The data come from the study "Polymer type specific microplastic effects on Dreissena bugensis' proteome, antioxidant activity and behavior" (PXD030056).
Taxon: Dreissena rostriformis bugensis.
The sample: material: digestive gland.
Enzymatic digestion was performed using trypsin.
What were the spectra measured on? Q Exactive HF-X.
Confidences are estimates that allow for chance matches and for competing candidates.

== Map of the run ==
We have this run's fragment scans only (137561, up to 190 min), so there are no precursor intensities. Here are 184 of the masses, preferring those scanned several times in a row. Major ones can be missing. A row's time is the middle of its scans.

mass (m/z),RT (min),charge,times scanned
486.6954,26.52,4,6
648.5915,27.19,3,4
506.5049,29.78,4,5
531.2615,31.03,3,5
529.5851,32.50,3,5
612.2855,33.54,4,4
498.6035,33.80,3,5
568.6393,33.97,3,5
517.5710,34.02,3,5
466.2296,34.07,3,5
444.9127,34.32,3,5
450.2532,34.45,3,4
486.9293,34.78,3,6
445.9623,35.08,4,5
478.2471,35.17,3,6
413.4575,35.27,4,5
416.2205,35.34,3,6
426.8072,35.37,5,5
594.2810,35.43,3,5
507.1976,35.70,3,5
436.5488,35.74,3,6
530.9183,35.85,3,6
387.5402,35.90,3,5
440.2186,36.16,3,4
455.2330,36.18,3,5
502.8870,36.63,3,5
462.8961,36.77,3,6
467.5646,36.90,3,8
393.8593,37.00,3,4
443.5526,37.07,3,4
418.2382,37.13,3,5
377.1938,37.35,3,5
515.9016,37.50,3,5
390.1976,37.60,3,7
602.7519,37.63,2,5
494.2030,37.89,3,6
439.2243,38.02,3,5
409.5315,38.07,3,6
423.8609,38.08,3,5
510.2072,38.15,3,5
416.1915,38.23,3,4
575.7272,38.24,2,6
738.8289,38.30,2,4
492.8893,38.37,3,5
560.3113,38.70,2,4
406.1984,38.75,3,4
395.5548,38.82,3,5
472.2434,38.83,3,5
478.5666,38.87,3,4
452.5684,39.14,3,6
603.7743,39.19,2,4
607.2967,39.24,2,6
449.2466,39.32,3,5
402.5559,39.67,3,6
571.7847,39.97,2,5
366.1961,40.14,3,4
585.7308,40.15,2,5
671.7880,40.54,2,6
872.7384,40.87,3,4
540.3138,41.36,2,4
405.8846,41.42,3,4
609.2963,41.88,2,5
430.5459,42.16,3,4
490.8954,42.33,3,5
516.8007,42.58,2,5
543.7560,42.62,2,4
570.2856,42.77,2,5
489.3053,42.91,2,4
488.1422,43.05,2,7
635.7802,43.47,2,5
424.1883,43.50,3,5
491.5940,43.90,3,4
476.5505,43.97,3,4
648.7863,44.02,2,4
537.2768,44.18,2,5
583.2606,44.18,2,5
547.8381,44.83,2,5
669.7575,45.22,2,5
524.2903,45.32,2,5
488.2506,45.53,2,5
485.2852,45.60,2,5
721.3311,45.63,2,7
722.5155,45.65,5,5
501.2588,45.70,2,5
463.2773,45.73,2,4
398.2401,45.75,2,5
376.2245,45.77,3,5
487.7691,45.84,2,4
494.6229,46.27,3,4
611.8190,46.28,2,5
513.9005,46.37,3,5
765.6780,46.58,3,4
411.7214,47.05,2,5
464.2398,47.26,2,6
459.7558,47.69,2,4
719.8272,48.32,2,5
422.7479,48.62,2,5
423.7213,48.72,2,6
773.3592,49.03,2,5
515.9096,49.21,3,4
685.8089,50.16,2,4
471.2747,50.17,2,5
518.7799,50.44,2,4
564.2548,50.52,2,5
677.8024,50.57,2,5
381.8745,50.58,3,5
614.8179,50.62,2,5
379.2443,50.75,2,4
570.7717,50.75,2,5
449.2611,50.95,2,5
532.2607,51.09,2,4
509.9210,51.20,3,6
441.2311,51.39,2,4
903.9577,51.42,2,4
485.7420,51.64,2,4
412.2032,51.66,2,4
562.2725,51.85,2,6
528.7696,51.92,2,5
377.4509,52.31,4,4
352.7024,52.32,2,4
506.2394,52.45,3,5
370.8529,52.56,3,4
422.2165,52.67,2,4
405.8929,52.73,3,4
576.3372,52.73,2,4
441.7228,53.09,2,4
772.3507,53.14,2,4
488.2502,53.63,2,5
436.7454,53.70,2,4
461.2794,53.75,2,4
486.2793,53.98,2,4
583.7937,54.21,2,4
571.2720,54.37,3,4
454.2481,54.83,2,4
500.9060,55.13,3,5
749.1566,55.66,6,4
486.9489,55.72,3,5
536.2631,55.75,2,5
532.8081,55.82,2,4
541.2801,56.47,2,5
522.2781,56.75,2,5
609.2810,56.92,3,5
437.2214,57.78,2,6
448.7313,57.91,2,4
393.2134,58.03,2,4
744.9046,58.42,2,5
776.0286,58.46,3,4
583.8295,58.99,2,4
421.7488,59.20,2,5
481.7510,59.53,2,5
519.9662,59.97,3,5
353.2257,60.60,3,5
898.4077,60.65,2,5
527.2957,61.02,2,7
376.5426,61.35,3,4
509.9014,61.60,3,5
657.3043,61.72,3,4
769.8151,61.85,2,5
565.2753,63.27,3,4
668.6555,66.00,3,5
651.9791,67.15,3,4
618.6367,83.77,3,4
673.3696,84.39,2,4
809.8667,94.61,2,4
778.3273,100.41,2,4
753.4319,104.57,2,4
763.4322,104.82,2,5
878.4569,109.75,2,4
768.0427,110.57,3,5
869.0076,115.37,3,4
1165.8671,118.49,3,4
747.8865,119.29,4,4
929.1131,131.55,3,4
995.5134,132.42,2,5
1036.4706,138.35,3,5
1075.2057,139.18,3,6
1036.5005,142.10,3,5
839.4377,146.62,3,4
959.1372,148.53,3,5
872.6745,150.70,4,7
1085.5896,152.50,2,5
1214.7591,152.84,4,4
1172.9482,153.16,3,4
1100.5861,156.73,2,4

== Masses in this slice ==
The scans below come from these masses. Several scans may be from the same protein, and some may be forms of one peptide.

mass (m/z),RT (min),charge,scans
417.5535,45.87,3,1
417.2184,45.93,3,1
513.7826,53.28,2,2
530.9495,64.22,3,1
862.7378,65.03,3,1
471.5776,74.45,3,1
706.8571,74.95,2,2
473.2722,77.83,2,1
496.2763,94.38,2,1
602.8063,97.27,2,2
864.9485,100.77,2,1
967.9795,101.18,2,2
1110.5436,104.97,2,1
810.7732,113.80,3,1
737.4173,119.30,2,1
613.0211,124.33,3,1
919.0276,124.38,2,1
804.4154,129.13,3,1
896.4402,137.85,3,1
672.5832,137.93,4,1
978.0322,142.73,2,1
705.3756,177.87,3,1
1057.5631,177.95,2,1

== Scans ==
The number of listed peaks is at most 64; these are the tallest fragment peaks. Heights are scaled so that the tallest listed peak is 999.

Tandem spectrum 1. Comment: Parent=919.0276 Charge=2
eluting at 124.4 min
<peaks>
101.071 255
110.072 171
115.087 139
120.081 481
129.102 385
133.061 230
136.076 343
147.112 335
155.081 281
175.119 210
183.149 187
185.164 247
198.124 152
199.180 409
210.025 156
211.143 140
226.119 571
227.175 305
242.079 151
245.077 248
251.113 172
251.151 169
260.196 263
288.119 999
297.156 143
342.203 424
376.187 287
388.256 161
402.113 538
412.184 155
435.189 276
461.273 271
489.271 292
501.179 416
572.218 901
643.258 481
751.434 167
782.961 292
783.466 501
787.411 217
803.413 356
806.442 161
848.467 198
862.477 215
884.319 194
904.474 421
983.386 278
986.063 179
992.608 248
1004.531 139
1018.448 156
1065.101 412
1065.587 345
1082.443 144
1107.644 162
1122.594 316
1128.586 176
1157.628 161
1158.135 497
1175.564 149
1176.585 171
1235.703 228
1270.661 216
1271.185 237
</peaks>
Peak labels:
immonium Q	101.071
immonium F	120.081
y1-H2O	129.102
immonium Y	136.076
y1	147.112
a2	199.180
b2	227.175
y2	260.196
b3	342.203
int IDF	376.187
y3	388.256
a4	461.273
b4	489.271
y6	751.434
y14^2	862.477
y8	992.608
y9	1107.644
y10	1235.703
ID: IIDFLQDKLTYVQLK (very strong, 99%)

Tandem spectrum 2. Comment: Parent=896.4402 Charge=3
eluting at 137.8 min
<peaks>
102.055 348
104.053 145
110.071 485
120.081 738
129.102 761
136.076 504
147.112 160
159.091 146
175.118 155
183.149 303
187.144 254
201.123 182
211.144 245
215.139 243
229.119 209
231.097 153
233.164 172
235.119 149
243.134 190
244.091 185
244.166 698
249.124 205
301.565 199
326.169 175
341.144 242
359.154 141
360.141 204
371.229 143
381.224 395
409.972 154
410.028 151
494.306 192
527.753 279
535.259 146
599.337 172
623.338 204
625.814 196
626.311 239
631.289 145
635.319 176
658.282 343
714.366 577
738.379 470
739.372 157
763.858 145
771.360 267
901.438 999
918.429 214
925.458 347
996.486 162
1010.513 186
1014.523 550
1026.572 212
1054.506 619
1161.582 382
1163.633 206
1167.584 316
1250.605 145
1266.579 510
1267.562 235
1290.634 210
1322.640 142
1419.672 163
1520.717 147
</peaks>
Peak labels:
immonium E	102.055
immonium H	110.071
immonium F	120.081
y1-H2O	129.102
immonium Y	136.076
y1	147.112
int LT-CO	187.144
int ID-CO	201.123
int LT	215.139
int ID	229.119
int TE	231.097
int HP	235.119
int LE	243.134
int NE	244.091
y2	244.166
int PNE	341.144
int TEE	360.141
b3	371.229
y3	381.224
y4	494.306
b9^2	527.753
b5	599.337
b11-H2O^2	625.814
b11-NH3^2	626.311
b6	714.366
y6	738.379
b13^2	763.858
y7	901.438
b8	925.458
y8	1014.523
b9	1054.506
y9	1161.582
b10	1167.584
b11-H2O	1250.605
y10	1290.634
y11	1419.672
y12	1520.717
ID: KLEIDDPNELTEEFLYDELHPK (very strong, 99%)

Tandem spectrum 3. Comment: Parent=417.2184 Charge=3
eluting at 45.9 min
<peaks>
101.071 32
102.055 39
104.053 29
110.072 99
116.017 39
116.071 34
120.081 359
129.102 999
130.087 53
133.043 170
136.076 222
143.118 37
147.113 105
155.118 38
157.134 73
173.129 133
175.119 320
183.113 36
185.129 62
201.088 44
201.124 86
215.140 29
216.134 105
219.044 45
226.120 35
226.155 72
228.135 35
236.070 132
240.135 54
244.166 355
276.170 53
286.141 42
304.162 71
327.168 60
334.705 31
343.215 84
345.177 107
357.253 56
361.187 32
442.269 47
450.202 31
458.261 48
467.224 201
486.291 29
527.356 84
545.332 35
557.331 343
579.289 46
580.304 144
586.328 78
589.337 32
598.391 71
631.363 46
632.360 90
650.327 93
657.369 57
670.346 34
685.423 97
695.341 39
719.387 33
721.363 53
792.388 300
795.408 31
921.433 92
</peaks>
Peak labels:
immonium E	102.055
immonium Y	136.076
a2	173.129
y1	175.119
b2-H2O	183.113
b2	201.124
y2	304.162
int SKE-H2O	327.168
int SKE	345.177
y3-NH3	450.202
b4	458.261
y3	467.224
y4	580.304
b6	670.346
y5	695.341
y6	792.388
y7	921.433
ID: LSKEPDIYER (very strong, 99%)
Probable co-eluting peptide: FKAELPK [z=2] - y1 147.113, y2 244.166, b2 276.170, y4 486.291, y5 557.331, b5 589.337, y6 685.423

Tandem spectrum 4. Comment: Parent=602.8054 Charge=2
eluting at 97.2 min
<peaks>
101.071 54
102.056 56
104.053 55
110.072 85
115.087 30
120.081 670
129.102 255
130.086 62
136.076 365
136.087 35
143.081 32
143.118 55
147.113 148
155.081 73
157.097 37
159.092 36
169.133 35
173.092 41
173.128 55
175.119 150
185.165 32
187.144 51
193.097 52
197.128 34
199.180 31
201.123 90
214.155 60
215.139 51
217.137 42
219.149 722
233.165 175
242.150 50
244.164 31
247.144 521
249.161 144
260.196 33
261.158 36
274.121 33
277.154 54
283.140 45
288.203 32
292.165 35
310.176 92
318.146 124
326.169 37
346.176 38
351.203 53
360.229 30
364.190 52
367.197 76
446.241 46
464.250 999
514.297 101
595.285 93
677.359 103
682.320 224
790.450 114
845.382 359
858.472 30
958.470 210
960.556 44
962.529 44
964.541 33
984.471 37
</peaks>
Peak labels:
immonium M	104.053
immonium F	120.081
y1-H2O	129.102
y1-NH3	130.086
immonium Y	136.076
y1	147.113
int PG	155.081
a2	219.149
int FI-CO	233.165
b2	247.144
int IY-CO	249.161
int FI	261.158
int IY	277.154
y2-H2O	292.165
y2	310.176
int PGY	318.146
b3	360.229
y3	367.197
y4-H2O	446.241
y4	464.250
y5	595.285
y6	682.320
y7	845.382
y8	958.470
ID: VFIYSMPGYK (very strong, 99%)

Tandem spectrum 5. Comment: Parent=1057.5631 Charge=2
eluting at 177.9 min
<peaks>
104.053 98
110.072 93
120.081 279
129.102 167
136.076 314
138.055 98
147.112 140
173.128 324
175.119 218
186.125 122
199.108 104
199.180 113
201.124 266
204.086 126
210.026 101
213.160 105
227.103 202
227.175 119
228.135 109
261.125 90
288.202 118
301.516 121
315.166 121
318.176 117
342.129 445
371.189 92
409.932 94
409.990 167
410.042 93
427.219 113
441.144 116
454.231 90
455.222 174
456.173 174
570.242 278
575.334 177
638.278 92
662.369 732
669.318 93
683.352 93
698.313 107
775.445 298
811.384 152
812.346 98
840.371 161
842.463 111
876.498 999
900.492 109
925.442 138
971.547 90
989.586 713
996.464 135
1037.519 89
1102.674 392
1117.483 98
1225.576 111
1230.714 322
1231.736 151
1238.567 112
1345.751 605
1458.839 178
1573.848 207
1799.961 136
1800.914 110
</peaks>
Peak labels:
immonium M	104.053
a2	173.128
y1	175.119
int PE-CO	199.108
int LI-CO	199.180
b2	201.124
int VI	213.160
int PE	227.103
int LI	227.175
int LN	228.135
y2	288.202
b3	315.166
int PED	342.129
int LNPE	454.231
int NPED	456.173
int PEDID	570.242
y5	575.334
b6-H2O	638.278
y6	662.369
y7	775.445
y8	876.498
y16^2	900.492
y9	989.586
y10	1102.674
y11	1230.714
y12	1345.751
y13	1458.839
y14	1573.848
y16	1799.961
ID: SLNPEDIDQLITISGMVIR (very strong, 99%)

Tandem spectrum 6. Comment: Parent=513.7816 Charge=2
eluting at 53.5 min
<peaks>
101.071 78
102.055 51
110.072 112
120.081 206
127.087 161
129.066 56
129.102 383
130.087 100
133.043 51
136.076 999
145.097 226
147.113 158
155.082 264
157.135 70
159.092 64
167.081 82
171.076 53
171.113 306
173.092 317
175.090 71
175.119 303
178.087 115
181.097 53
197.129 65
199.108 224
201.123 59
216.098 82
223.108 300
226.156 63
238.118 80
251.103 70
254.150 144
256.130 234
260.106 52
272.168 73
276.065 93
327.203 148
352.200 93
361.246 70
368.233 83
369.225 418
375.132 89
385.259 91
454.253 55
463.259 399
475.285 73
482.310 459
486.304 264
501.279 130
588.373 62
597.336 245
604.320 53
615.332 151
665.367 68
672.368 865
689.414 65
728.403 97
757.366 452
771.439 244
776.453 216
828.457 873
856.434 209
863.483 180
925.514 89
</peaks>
Peak labels:
immonium E	102.055
a2	171.113
y1	175.119
b2-H2O	181.097
b2	199.108
b3-H2O	238.118
int PGV	254.150
b3	256.130
y3-NH3	368.233
y3	385.259
y9-H2O^2	454.253
y9^2	463.259
y4	486.304
y5-H2O	597.336
y6	672.368
y7	771.439
y8	828.457
y9	925.514
ID: TPGVGETPIR (very strong, 99%)
Probable co-eluting peptide: TAVC[Carbamidomethyl]DIPPR [z=2] - b2 173.092, y3 369.225, y4 482.310, y6 757.366, y7 856.434

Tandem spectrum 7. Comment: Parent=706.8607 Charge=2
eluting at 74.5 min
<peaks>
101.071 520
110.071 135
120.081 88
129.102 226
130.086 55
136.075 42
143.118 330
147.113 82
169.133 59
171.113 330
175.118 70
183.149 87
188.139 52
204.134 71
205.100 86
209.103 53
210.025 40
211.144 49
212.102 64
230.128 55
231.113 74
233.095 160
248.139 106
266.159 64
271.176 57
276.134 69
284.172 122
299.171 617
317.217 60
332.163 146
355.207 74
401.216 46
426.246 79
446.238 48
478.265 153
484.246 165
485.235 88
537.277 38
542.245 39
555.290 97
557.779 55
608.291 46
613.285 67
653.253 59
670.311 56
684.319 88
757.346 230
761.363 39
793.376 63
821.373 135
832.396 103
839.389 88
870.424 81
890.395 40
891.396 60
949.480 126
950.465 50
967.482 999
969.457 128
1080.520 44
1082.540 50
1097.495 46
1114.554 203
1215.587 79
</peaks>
Peak labels:
immonium Q	101.071
immonium H	110.071
immonium F	120.081
y1-H2O	129.102
y1-NH3	130.086
a2	143.118
y1	147.113
b2	171.113
int PI-CO	183.149
int AH	209.103
int PI	211.144
int QF-CO	248.139
y2-H2O	266.159
a3	271.176
int QF	276.134
y2	284.172
b3	299.171
y3	355.207
y4	426.246
b4	446.238
y9^2	484.246
y5-H2O	537.277
int PISDE	542.245
y5	555.290
y10^2	557.779
int PISDEA	613.285
y6	670.311
y7	757.346
y8	870.424
y9-H2O	949.480
y9-NH3	950.465
y9	967.482
y10	1114.554
ID: GLQFPISDEAAHK (very strong, 99%)
Probable co-eluting peptide: TMVIHADVDDLGK [z=2] - y2 204.134, b2 233.095, y3 317.217, b3 332.163, y7 761.363, y9 969.457, y10 1082.540, b10 1097.495

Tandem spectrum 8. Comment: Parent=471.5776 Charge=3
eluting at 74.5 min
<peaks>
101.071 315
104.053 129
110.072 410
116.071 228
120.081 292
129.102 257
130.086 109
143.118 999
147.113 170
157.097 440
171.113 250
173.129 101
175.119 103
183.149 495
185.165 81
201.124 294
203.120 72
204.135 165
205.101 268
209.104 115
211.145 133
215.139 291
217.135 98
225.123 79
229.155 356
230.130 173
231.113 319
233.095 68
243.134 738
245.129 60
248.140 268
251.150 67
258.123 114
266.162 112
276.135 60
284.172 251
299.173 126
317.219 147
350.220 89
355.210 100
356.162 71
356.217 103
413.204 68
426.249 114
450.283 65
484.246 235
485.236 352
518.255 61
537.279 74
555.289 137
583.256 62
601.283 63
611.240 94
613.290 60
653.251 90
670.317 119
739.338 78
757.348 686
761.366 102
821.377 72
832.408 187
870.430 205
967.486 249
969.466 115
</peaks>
Same neutral mass as scan 7, at another charge and at about the same time. Recurring here: scan 7's y3, y4, y5, y6, y7, y8, y9 and y9^2.
Peak labels:
immonium Q	101.071
immonium H	110.072
immonium F	120.081
y1-H2O	129.102
y1-NH3	130.086
a2	143.118
y1	147.113
b2	171.113
y2-H2O	266.162
y2	284.172
b3	299.173
y3	355.210
int PISD	413.204
y4	426.249
y9^2	484.246
y5-H2O	537.279
y5	555.289
y6	670.317
y7-H2O	739.338
y7	757.348
y8	870.430
y9	967.486
b9-H2O	969.466
ID: GLQFPISDEAAHK (very strong, 99%)

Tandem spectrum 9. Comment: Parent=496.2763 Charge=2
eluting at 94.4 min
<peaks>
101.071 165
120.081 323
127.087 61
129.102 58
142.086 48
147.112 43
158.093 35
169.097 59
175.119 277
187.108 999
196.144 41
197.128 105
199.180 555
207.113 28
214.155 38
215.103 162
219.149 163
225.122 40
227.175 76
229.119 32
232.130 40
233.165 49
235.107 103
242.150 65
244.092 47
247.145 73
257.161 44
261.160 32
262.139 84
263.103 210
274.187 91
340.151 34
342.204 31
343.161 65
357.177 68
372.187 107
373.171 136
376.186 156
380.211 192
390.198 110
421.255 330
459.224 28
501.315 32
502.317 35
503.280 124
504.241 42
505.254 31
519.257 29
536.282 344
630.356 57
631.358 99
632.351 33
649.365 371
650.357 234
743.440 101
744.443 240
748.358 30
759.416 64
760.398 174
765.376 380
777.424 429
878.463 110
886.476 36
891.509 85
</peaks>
Compared with scan 1, the neutral mass is about 845.50 Da lighter. The peaks in common include that scan's b2, b3 and y1. Moved by the same mass: that scan's y9 to 262.139 (y2 here), y10 to 390.198 (y3 here).
Peak labels:
immonium Q	101.071
immonium F	120.081
y1-H2O	129.102
y1	147.112
a2	199.180
b2	227.175
y2	262.139
b3	342.204
int LQD	357.177
y3-H2O	372.187
y3-NH3	373.171
int IDF	376.186
y3	390.198
y4	503.280
int DFLQ	504.241
y5	650.357
y6-NH3	748.358
y6	765.376
y7	878.463
ID: IIDFLQDK (very strong, 99%)

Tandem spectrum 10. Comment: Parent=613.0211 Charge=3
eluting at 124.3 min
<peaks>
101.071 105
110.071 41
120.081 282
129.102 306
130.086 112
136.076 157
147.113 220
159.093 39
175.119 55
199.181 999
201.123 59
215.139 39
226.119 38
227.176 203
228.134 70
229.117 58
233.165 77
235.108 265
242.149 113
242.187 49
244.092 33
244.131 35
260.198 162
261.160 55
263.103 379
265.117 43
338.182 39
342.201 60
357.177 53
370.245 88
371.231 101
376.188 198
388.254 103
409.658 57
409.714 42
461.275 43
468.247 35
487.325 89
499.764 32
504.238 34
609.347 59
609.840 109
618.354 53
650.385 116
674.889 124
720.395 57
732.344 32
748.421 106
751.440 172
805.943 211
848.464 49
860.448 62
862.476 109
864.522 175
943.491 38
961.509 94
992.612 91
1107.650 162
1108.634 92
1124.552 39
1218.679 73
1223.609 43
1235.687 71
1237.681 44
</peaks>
The same neutral mass as scan 1, in a different charge state and at about the same time. The peaks in common include that scan's y1, y2, y3, y6, y8, y9, y10 and y14^2.
Peak labels:
immonium Q	101.071
immonium F	120.081
y1-H2O	129.102
y1-NH3	130.086
immonium Y	136.076
y1	147.113
a2	199.181
int ID-CO	201.123
int LT	215.139
b2	227.176
int VQ	228.134
int ID	229.117
int FL-CO	233.165
int DF-CO	235.108
int LQ	242.149
y2-H2O	242.187
int QD	244.092
int DK	244.131
y2	260.198
int FL	261.160
int DF	263.103
int TY	265.117
b3	342.201
int LQD	357.177
y3-H2O	370.245
y3-NH3	371.231
int IDF	376.188
y3	388.254
y4	487.325
y10-H2O^2	609.347
y10-NH3^2	609.840
y10^2	618.354
y5	650.385
y11^2	674.889
y12^2	748.421
y6	751.440
y13^2	805.943
y14^2	862.476
y7	864.522
y8	992.612
y9	1107.650
y10-NH3	1218.679
y10	1235.687
ID: IIDFLQDKLTYVQLK (very strong, 99%)

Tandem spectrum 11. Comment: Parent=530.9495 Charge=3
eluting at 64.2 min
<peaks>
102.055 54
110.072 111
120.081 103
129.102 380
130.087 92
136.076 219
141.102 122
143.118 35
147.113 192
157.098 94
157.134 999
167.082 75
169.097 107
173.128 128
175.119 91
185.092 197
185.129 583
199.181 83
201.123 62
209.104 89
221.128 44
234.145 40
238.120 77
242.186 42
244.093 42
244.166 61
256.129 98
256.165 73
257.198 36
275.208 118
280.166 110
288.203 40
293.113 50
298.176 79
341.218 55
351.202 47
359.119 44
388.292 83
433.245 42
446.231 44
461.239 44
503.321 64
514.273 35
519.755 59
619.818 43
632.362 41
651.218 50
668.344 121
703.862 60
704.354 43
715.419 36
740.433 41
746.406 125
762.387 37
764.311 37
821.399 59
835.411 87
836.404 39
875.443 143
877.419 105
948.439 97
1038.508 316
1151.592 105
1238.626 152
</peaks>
Peak labels: none
ID: no reliable match

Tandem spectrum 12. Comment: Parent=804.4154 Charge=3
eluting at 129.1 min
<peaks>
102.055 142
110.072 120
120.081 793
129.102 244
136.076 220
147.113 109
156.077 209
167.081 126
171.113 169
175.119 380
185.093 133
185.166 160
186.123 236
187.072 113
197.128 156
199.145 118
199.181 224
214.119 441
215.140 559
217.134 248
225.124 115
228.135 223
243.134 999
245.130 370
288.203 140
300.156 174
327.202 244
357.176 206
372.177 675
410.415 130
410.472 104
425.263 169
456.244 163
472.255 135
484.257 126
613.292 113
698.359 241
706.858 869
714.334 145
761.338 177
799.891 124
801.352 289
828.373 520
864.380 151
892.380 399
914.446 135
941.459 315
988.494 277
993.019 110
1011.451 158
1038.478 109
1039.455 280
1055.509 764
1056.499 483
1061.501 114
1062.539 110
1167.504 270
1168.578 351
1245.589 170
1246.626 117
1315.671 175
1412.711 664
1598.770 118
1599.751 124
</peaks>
Peak labels:
immonium E	102.055
immonium H	110.072
immonium F	120.081
int IG	171.113
y1	175.119
int NV-CO	186.123
int GE	187.072
int NV	214.119
a2	215.140
int PF-CO	217.134
b2-H2O	225.124
int IN	228.135
b2	243.134
int PF	245.130
y2	288.203
int IGE	300.156
int INV	327.202
int EIN	357.176
b3	372.177
y3	425.263
int EINV	456.244
int PFLN	472.255
b6	698.359
y11^2	706.858
y5	714.334
y13^2	799.891
y6	828.373
y7	941.459
y8-NH3	1038.478
y8	1055.509
b18^2	1061.501
y9	1168.578
y10	1315.671
y11	1412.711
y13	1598.770
ID: LEEINVIGEPFLNINC[Carbamidomethyl]EHLR selected as M+2 (very strong, 98%)

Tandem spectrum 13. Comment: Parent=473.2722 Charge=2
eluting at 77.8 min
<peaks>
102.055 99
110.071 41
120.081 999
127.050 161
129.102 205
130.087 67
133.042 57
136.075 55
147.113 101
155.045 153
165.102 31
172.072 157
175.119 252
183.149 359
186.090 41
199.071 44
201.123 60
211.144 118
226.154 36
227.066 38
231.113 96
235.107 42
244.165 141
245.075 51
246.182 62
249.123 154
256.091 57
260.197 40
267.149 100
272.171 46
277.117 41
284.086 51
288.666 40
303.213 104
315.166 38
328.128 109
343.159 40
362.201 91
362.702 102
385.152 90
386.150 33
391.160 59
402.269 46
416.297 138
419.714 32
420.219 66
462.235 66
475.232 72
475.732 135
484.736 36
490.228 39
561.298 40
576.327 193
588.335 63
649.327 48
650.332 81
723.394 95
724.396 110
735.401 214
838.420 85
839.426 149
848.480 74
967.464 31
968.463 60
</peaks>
Peak labels:
immonium E	102.055
immonium F	120.081
y1-H2O	129.102
y1-NH3	130.087
y1	147.113
a2	183.149
b2	211.144
y2	246.182
int GEGV	343.159
int FGEG	391.160
y4	402.269
y6	588.335
y7	735.401
y8	848.480
ID: PLFGEGVVK (strong, 95%)
Probable co-eluting peptide: GNEFEDFC[Carbamidomethyl]LKR [z=3] - b2 172.072, y1 175.119, y2 303.213, y3 416.297, y4 576.327, y5 723.394, y6 838.420, y7 967.464

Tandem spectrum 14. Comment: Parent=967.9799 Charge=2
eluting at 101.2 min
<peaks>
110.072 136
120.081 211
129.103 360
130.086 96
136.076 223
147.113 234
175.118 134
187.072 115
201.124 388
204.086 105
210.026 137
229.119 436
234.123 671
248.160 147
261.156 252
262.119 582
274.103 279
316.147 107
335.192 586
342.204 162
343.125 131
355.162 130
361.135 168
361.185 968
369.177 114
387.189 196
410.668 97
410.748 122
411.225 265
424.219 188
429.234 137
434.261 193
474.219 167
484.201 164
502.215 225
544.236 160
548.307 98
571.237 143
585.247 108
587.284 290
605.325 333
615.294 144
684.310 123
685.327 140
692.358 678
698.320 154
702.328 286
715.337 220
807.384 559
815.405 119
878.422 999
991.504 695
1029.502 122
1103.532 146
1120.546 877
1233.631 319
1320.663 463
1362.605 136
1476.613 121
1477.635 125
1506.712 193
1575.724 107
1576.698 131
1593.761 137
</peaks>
Peak labels:
y1-H2O	129.103
y1-NH3	130.086
y1	147.113
int GE	187.072
a2	201.124
b2	229.119
y2	248.160
int SGE	274.103
int DIS	316.147
y3	335.192
b3	342.204
int SGES	361.135
int ISGE	387.189
b4-H2O	411.225
b4	429.234
y4	434.261
y5	548.307
y6	605.325
b6	615.294
y7	692.358
b7	702.328
y8	807.384
y9	878.422
y10	991.504
y11	1120.546
y12	1233.631
y13	1320.663
y16	1593.761
ID: LDISGESIELADSGNVSTK (very strong, 99%)

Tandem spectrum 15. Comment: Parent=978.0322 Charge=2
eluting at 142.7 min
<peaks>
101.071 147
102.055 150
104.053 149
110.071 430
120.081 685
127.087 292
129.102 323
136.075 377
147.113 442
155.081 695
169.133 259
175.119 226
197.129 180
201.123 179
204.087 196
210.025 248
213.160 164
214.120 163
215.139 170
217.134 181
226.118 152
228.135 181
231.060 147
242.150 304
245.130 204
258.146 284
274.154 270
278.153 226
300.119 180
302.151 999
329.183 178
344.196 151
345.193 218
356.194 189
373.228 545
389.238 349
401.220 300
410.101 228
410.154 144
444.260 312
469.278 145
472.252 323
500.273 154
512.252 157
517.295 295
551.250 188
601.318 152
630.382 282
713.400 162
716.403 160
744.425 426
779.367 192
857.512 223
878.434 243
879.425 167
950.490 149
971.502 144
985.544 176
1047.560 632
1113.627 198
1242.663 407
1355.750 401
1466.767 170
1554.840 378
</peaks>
Peak labels:
immonium Q	101.071
immonium E	102.055
immonium F	120.081
a2	127.087
y1-H2O	129.102
y1	147.113
b2	155.081
int PF-CO	217.134
int LN	228.135
int QL	242.150
int PF	245.130
y2-H2O	258.146
a3	274.154
b3	302.151
int PFV	344.196
int QLN	356.194
y3	389.238
b4	401.220
a5	444.260
int QLNL	469.278
b5	472.252
y4-NH3	500.273
y4	517.295
y5	630.382
b7	713.400
y6	744.425
y7	857.512
y9	1113.627
y10	1242.663
y11	1355.750
y12-NH3	1466.767
y13	1554.840
ID: GPFVAQLEQQLNLQLEK (very strong, 99%)

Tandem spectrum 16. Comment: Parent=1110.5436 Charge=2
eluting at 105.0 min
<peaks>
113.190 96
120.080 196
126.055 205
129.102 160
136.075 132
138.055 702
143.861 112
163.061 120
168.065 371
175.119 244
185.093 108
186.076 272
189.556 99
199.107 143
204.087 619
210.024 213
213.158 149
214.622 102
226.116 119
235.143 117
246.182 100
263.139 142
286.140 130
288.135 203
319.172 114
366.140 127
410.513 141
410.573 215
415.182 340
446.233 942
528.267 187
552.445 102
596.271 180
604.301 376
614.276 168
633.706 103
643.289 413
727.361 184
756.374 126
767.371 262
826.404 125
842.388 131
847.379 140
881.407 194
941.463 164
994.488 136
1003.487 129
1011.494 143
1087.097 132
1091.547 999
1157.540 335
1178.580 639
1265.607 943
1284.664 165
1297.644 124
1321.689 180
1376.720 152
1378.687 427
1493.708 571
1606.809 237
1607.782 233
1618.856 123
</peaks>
Peak labels:
immonium Y	136.075
y1	175.119
int SP	185.093
int PT	199.107
int GAP	226.116
int PTS	286.140
int PTSE	415.182
y4	446.233
int PTSEI	528.267
b7-H2O	596.271
y6	604.301
b7	614.276
int PTSEID	643.289
b8	727.361
y7	767.371
b9	842.388
y8	881.407
y9	994.488
y10	1091.547
y11	1178.580
y12	1265.607
y13	1378.687
y14	1493.708
y15	1606.809
ID: AGAPTSEIDLSSPLNYGTPSSR (very strong, 99%)

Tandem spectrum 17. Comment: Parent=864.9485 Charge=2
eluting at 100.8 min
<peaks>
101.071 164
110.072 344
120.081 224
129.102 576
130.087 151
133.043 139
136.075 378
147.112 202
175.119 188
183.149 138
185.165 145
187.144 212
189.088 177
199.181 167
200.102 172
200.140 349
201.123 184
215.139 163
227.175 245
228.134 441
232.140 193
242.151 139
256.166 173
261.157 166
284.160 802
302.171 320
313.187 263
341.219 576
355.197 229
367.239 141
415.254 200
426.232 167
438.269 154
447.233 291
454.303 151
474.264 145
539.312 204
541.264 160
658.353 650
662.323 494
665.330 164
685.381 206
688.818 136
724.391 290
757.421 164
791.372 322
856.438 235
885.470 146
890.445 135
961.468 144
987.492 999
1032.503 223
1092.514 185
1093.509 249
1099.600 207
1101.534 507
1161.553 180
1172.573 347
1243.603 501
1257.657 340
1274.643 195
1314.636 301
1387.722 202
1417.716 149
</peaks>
Peak labels:
immonium Q	101.071
y1-H2O	129.102
y1-NH3	130.087
y1	147.112
b2	189.088
int LAA	256.166
y2	261.157
b3-H2O	284.160
b3	302.171
b4	415.254
y3	447.233
b6-H2O	539.312
int PVESQ	541.264
y5	662.323
b8-H2O	724.391
y6	791.372
p-NH3^2	856.438
y7	890.445
y8	987.492
y9	1101.534
y10	1172.573
y11	1243.603
y12	1314.636
ID: TSILAAANPVESQWNK (very strong, 99%)
Probable co-eluting peptide: QALC[Carbamidomethyl]GTTLQVPTIDGR [z=2] - y1 175.119, b2 200.102, y2 232.140, b3 313.187, y6 658.353, y7 757.421, y13 1417.716

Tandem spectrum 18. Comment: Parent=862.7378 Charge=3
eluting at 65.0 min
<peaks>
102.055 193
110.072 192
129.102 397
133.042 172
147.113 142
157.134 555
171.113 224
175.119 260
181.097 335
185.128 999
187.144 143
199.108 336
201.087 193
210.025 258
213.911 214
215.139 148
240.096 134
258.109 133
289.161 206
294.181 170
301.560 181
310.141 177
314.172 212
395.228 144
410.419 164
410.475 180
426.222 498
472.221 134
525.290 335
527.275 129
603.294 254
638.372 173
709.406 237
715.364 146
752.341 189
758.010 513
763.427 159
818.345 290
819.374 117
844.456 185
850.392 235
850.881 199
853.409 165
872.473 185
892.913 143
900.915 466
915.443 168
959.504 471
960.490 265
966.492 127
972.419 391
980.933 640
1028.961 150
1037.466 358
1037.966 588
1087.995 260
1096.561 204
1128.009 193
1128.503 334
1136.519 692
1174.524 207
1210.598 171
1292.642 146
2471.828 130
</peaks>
Peak labels:
immonium E	102.055
immonium H	110.072
immonium C(cam)	133.042
a2	157.134
int PT-CO	171.113
y1	175.119
int PT-H2O	181.097
b2	185.128
int TL-CO	187.144
int PT	199.108
int AE	201.087
int TL	215.139
y2	289.161
b3	314.172
y3	426.222
int PTLC[Carbamidomethyl]	472.221
y4	525.290
y5	638.372
y6	709.406
y14^2	850.392
y7	872.473
y15^2	900.915
y8	959.504
y16-NH3^2	972.419
y16^2	980.933
y17-NH3^2	1028.961
y17^2	1037.466
y17^2 13C	1037.966
y18^2	1087.995
y9	1096.561
y19-NH3^2	1128.009
y19-NH3^2 13C	1128.503
y19^2	1136.519
y10	1210.598
ID: IAEPTLC[Carbamidomethyl]TNC[Carbamidomethyl]NTNHSYALVHNR selected as M+1 (very strong, 99%)

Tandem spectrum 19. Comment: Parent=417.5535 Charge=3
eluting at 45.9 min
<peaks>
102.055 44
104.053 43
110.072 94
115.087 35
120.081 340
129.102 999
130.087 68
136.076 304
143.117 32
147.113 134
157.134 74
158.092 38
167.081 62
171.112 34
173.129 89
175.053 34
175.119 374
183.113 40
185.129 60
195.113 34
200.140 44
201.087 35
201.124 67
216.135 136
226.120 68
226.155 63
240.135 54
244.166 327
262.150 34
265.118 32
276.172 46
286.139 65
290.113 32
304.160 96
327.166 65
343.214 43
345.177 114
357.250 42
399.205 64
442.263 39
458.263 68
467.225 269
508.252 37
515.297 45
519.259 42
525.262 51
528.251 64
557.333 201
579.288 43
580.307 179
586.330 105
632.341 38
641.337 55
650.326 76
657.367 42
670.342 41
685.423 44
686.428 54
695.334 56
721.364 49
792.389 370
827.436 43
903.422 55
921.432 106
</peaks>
Peak labels:
immonium E	102.055
immonium Y	136.076
y1-NH3	158.092
a2	173.129
y1	175.119
b2-H2O	183.113
b2	201.124
y2	304.160
b6-NH3^2	327.166
int SKE	345.177
b4	458.263
y3	467.225
y8^2	525.262
y4	580.307
b6	670.342
y5	695.334
y6	792.389
y7-H2O	903.422
y7	921.432
ID: LSKEPDIYER selected as M+1 (very strong, 99%)

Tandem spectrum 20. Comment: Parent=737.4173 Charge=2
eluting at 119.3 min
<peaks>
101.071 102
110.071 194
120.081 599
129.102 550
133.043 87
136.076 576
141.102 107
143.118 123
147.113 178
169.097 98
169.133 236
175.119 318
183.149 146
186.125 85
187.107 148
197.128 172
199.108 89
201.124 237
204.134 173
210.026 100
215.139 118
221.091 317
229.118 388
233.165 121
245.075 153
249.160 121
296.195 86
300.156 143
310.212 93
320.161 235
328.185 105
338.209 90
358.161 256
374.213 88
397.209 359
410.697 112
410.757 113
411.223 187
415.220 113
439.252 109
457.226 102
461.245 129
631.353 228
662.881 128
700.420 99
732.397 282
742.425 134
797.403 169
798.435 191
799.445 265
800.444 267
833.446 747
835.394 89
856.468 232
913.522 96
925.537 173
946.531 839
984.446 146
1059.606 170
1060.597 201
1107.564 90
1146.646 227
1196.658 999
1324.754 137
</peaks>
Peak labels:
y1	175.119
a2	201.124
b2	229.118
b3	328.185
y4	374.213
b4-H2O	397.209
b4	415.220
y5	461.245
y7	631.353
y8	732.397
b7	742.425
y9	833.446
y10	946.531
y11	1059.606
y12	1146.646
ID: IDVSILTTGISGAAR (very strong, 99%)

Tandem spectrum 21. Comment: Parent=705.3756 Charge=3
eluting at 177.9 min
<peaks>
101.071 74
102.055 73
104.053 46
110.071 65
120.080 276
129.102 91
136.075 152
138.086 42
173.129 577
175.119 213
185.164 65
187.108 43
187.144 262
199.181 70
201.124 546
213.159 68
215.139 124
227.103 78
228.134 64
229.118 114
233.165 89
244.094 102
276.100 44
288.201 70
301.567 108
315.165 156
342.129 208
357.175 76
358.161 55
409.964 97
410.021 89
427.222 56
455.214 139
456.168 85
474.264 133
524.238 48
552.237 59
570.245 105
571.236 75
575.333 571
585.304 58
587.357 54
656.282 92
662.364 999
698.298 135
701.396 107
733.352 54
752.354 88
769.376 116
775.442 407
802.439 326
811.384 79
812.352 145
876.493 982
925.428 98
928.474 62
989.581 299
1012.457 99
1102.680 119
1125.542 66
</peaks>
Same neutral mass as scan 5, in a different charge state and at about the same time. Shared peaks include that scan's b3, y1, y2, y5, y6, y7, y8 and y9.
Peak labels:
immonium Q	101.071
immonium E	102.055
immonium M	104.053
a2	173.129
y1	175.119
int VI-CO	185.164
int IT-CO	187.144
b2	201.124
int VI	213.159
int IT	215.139
int PE	227.103
int LN	228.134
int DI	229.118
int DQ	244.094
int SGM	276.100
y2	288.201
b3	315.165
int PED	342.129
int IDQ	357.175
int EDI	358.161
int PEDI	455.214
int NPED	456.168
b5-NH3	524.238
y5	575.333
b6	656.282
y6	662.364
int PEDIDQ	698.298
b7-NH3	752.354
b7	769.376
y7	775.442
y8	876.493
y9	989.581
b9	1012.457
b10	1125.542
ID: SLNPEDIDQLITISGMVIR (very strong, 99%)

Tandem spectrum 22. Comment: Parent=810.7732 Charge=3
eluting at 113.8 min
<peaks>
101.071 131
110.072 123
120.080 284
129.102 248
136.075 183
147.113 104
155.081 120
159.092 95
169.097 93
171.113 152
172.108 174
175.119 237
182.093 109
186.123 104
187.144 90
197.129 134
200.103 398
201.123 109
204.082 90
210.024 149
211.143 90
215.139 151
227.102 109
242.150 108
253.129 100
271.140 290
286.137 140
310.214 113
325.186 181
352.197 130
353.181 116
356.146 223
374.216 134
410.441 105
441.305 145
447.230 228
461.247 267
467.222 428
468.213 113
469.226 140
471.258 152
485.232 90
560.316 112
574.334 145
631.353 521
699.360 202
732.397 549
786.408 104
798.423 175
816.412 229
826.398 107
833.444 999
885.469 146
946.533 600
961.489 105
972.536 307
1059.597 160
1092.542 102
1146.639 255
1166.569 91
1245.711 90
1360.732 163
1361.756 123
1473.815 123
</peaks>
Peak labels:
a1	101.071
int AV	171.113
a2	172.108
y1	175.119
b2-H2O	182.093
int GK	186.123
int LT-CO	187.144
int LT-H2O	197.129
b2	200.103
int SI	201.123
int LT	215.139
int AAV	242.150
b3-H2O	253.129
b3	271.140
int AVD	286.137
b4-H2O	352.197
b4-NH3	353.181
y4	374.216
y5	461.247
b5-H2O	467.222
b5-NH3	468.213
int PSTGK	471.258
b5	485.232
y6	574.334
y7	631.353
y8	732.397
b16^2	798.423
y9-NH3	816.412
y9	833.444
y10	946.533
y20^2	972.536
y11	1059.597
y12	1146.639
b12-NH3	1166.569
y13	1245.711
y14	1360.732
y15	1473.815
ID: QAAVDPSTGKIDVSILTTGISGAAR selected as M+2 (very strong, 99%)

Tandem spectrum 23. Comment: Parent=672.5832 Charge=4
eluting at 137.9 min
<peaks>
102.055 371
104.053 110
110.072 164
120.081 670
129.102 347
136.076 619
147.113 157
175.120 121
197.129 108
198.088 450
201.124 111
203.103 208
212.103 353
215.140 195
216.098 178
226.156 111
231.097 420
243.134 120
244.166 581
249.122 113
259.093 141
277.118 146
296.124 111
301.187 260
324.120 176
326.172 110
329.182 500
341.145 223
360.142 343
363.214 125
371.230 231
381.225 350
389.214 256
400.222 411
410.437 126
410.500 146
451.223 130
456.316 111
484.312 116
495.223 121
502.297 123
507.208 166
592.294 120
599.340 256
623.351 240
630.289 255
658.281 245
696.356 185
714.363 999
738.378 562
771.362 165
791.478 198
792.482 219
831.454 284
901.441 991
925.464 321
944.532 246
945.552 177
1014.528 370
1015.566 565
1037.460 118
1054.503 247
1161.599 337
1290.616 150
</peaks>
The same neutral mass as scan 2, at another charge and at about the same time. Recurring here: that scan's b9, y1, y2, y3, y6, y7, y8 and y9.
Peak labels:
immonium E	102.055
immonium H	110.072
immonium F	120.081
y1-H2O	129.102
immonium Y	136.076
y1	147.113
int LT-H2O	197.129
int TE-CO	203.103
int PN	212.103
int LT	215.140
y2-H2O	226.156
int TE	231.097
int LE	243.134
y2	244.166
int EF-CO	249.122
int EE	259.093
int EF	277.118
int PNE	341.145
int TEE	360.142
y3-H2O	363.214
b3	371.230
y3	381.225
y7^2	451.223
a4	456.316
b4	484.312
int DELH	495.223
int TEEF	507.208
b5	599.340
y5	623.351
b6-H2O	696.356
b6	714.363
y6	738.378
y7	901.441
b8	925.464
y8	1014.528
b9	1054.503
y9	1161.599
ID: KLEIDDPNELTEEFLYDELHPK (very strong, 99%)

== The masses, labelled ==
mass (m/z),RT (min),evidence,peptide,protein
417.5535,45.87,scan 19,LSKEPDIYER selected as M+1,DNA replication licensing factor MCM4 (A0A9D4EHU2)
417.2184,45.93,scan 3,LSKEPDIYER,DNA replication licensing factor MCM4 (A0A9D4EHU2)
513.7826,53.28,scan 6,TPGVGETPIR,DNA replication licensing factor MCM4 (A0A9D4EHU2)
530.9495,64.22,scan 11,unknown,-
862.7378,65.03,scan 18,IAEPTLC[Carbamidomethyl]TNC[Carbamidomethyl]NTNHSYALVHNR selected as M+1,DNA replication licensing factor MCM4 (A0A9D4EHU2)
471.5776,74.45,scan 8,GLQFPISDEAAHK,ADF-H domain-containing protein (A0A9D4K0W8)
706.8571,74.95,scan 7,GLQFPISDEAAHK,ADF-H domain-containing protein (A0A9D4K0W8)
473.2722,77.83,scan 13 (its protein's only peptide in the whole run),PLFGEGVVK,Calpain catalytic domain-containing protein (A0A9D4G2D6) (rests on one peptide)
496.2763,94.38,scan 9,IIDFLQDK,ADF-H domain-containing protein (A0A9D4K0W8)
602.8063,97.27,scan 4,VFIYSMPGYK,ADF-H domain-containing protein (A0A9D4K0W8)
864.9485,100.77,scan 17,TSILAAANPVESQWNK,DNA replication licensing factor MCM4 (A0A9D4EHU2)
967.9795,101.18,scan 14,LDISGESIELADSGNVSTK,ADF-H domain-containing protein (A0A9D4K0W8)
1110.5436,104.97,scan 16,AGAPTSEIDLSSPLNYGTPSSR,DNA replication licensing factor MCM4 (A0A9D4EHU2)
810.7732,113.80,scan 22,QAAVDPSTGKIDVSILTTGISGAAR selected as M+2,DNA replication licensing factor MCM4 (A0A9D4EHU2)
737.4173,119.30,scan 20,IDVSILTTGISGAAR,DNA replication licensing factor MCM4 (A0A9D4EHU2)
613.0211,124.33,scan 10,IIDFLQDKLTYVQLK,ADF-H domain-containing protein (A0A9D4K0W8)
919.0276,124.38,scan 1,IIDFLQDKLTYVQLK,ADF-H domain-containing protein (A0A9D4K0W8)
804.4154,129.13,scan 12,LEEINVIGEPFLNINC[Carbamidomethyl]EHLR selected as M+2,DNA replication licensing factor MCM4 (A0A9D4EHU2)
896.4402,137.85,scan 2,KLEIDDPNELTEEFLYDELHPK,ADF-H domain-containing protein (A0A9D4K0W8)
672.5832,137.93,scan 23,KLEIDDPNELTEEFLYDELHPK,ADF-H domain-containing protein (A0A9D4K0W8)
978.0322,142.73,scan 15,GPFVAQLEQQLNLQLEK,ADF-H domain-containing protein (A0A9D4K0W8)
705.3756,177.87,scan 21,SLNPEDIDQLITISGMVIR,DNA replication licensing factor MCM4 (A0A9D4EHU2)
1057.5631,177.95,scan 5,SLNPEDIDQLITISGMVIR,DNA replication licensing factor MCM4 (A0A9D4EHU2)

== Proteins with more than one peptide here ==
- Scans 1, 2, 4, 7, 8, 9, 10, 14, 15 and 23: 7 peptides of ADF-H domain-containing protein (DPMN_129831, A0A9D4K0W8, Dreissena polymorpha). These scans cover residues 79-125, 156-165, 179-195 and 385-406 of its 433 residues.
- Scans 3, 5, 6, 12, 16, 17, 18, 19, 20, 21 and 22: 9 peptides of DNA replication licensing factor MCM4 (DPMN_179820, A0A9D4EHU2, Dreissena polymorpha). These scans cover residues 72-93, 97-106, 195-214, 271-289, 320-341, 451-460, 610-625 and 770-794 of its 864 residues.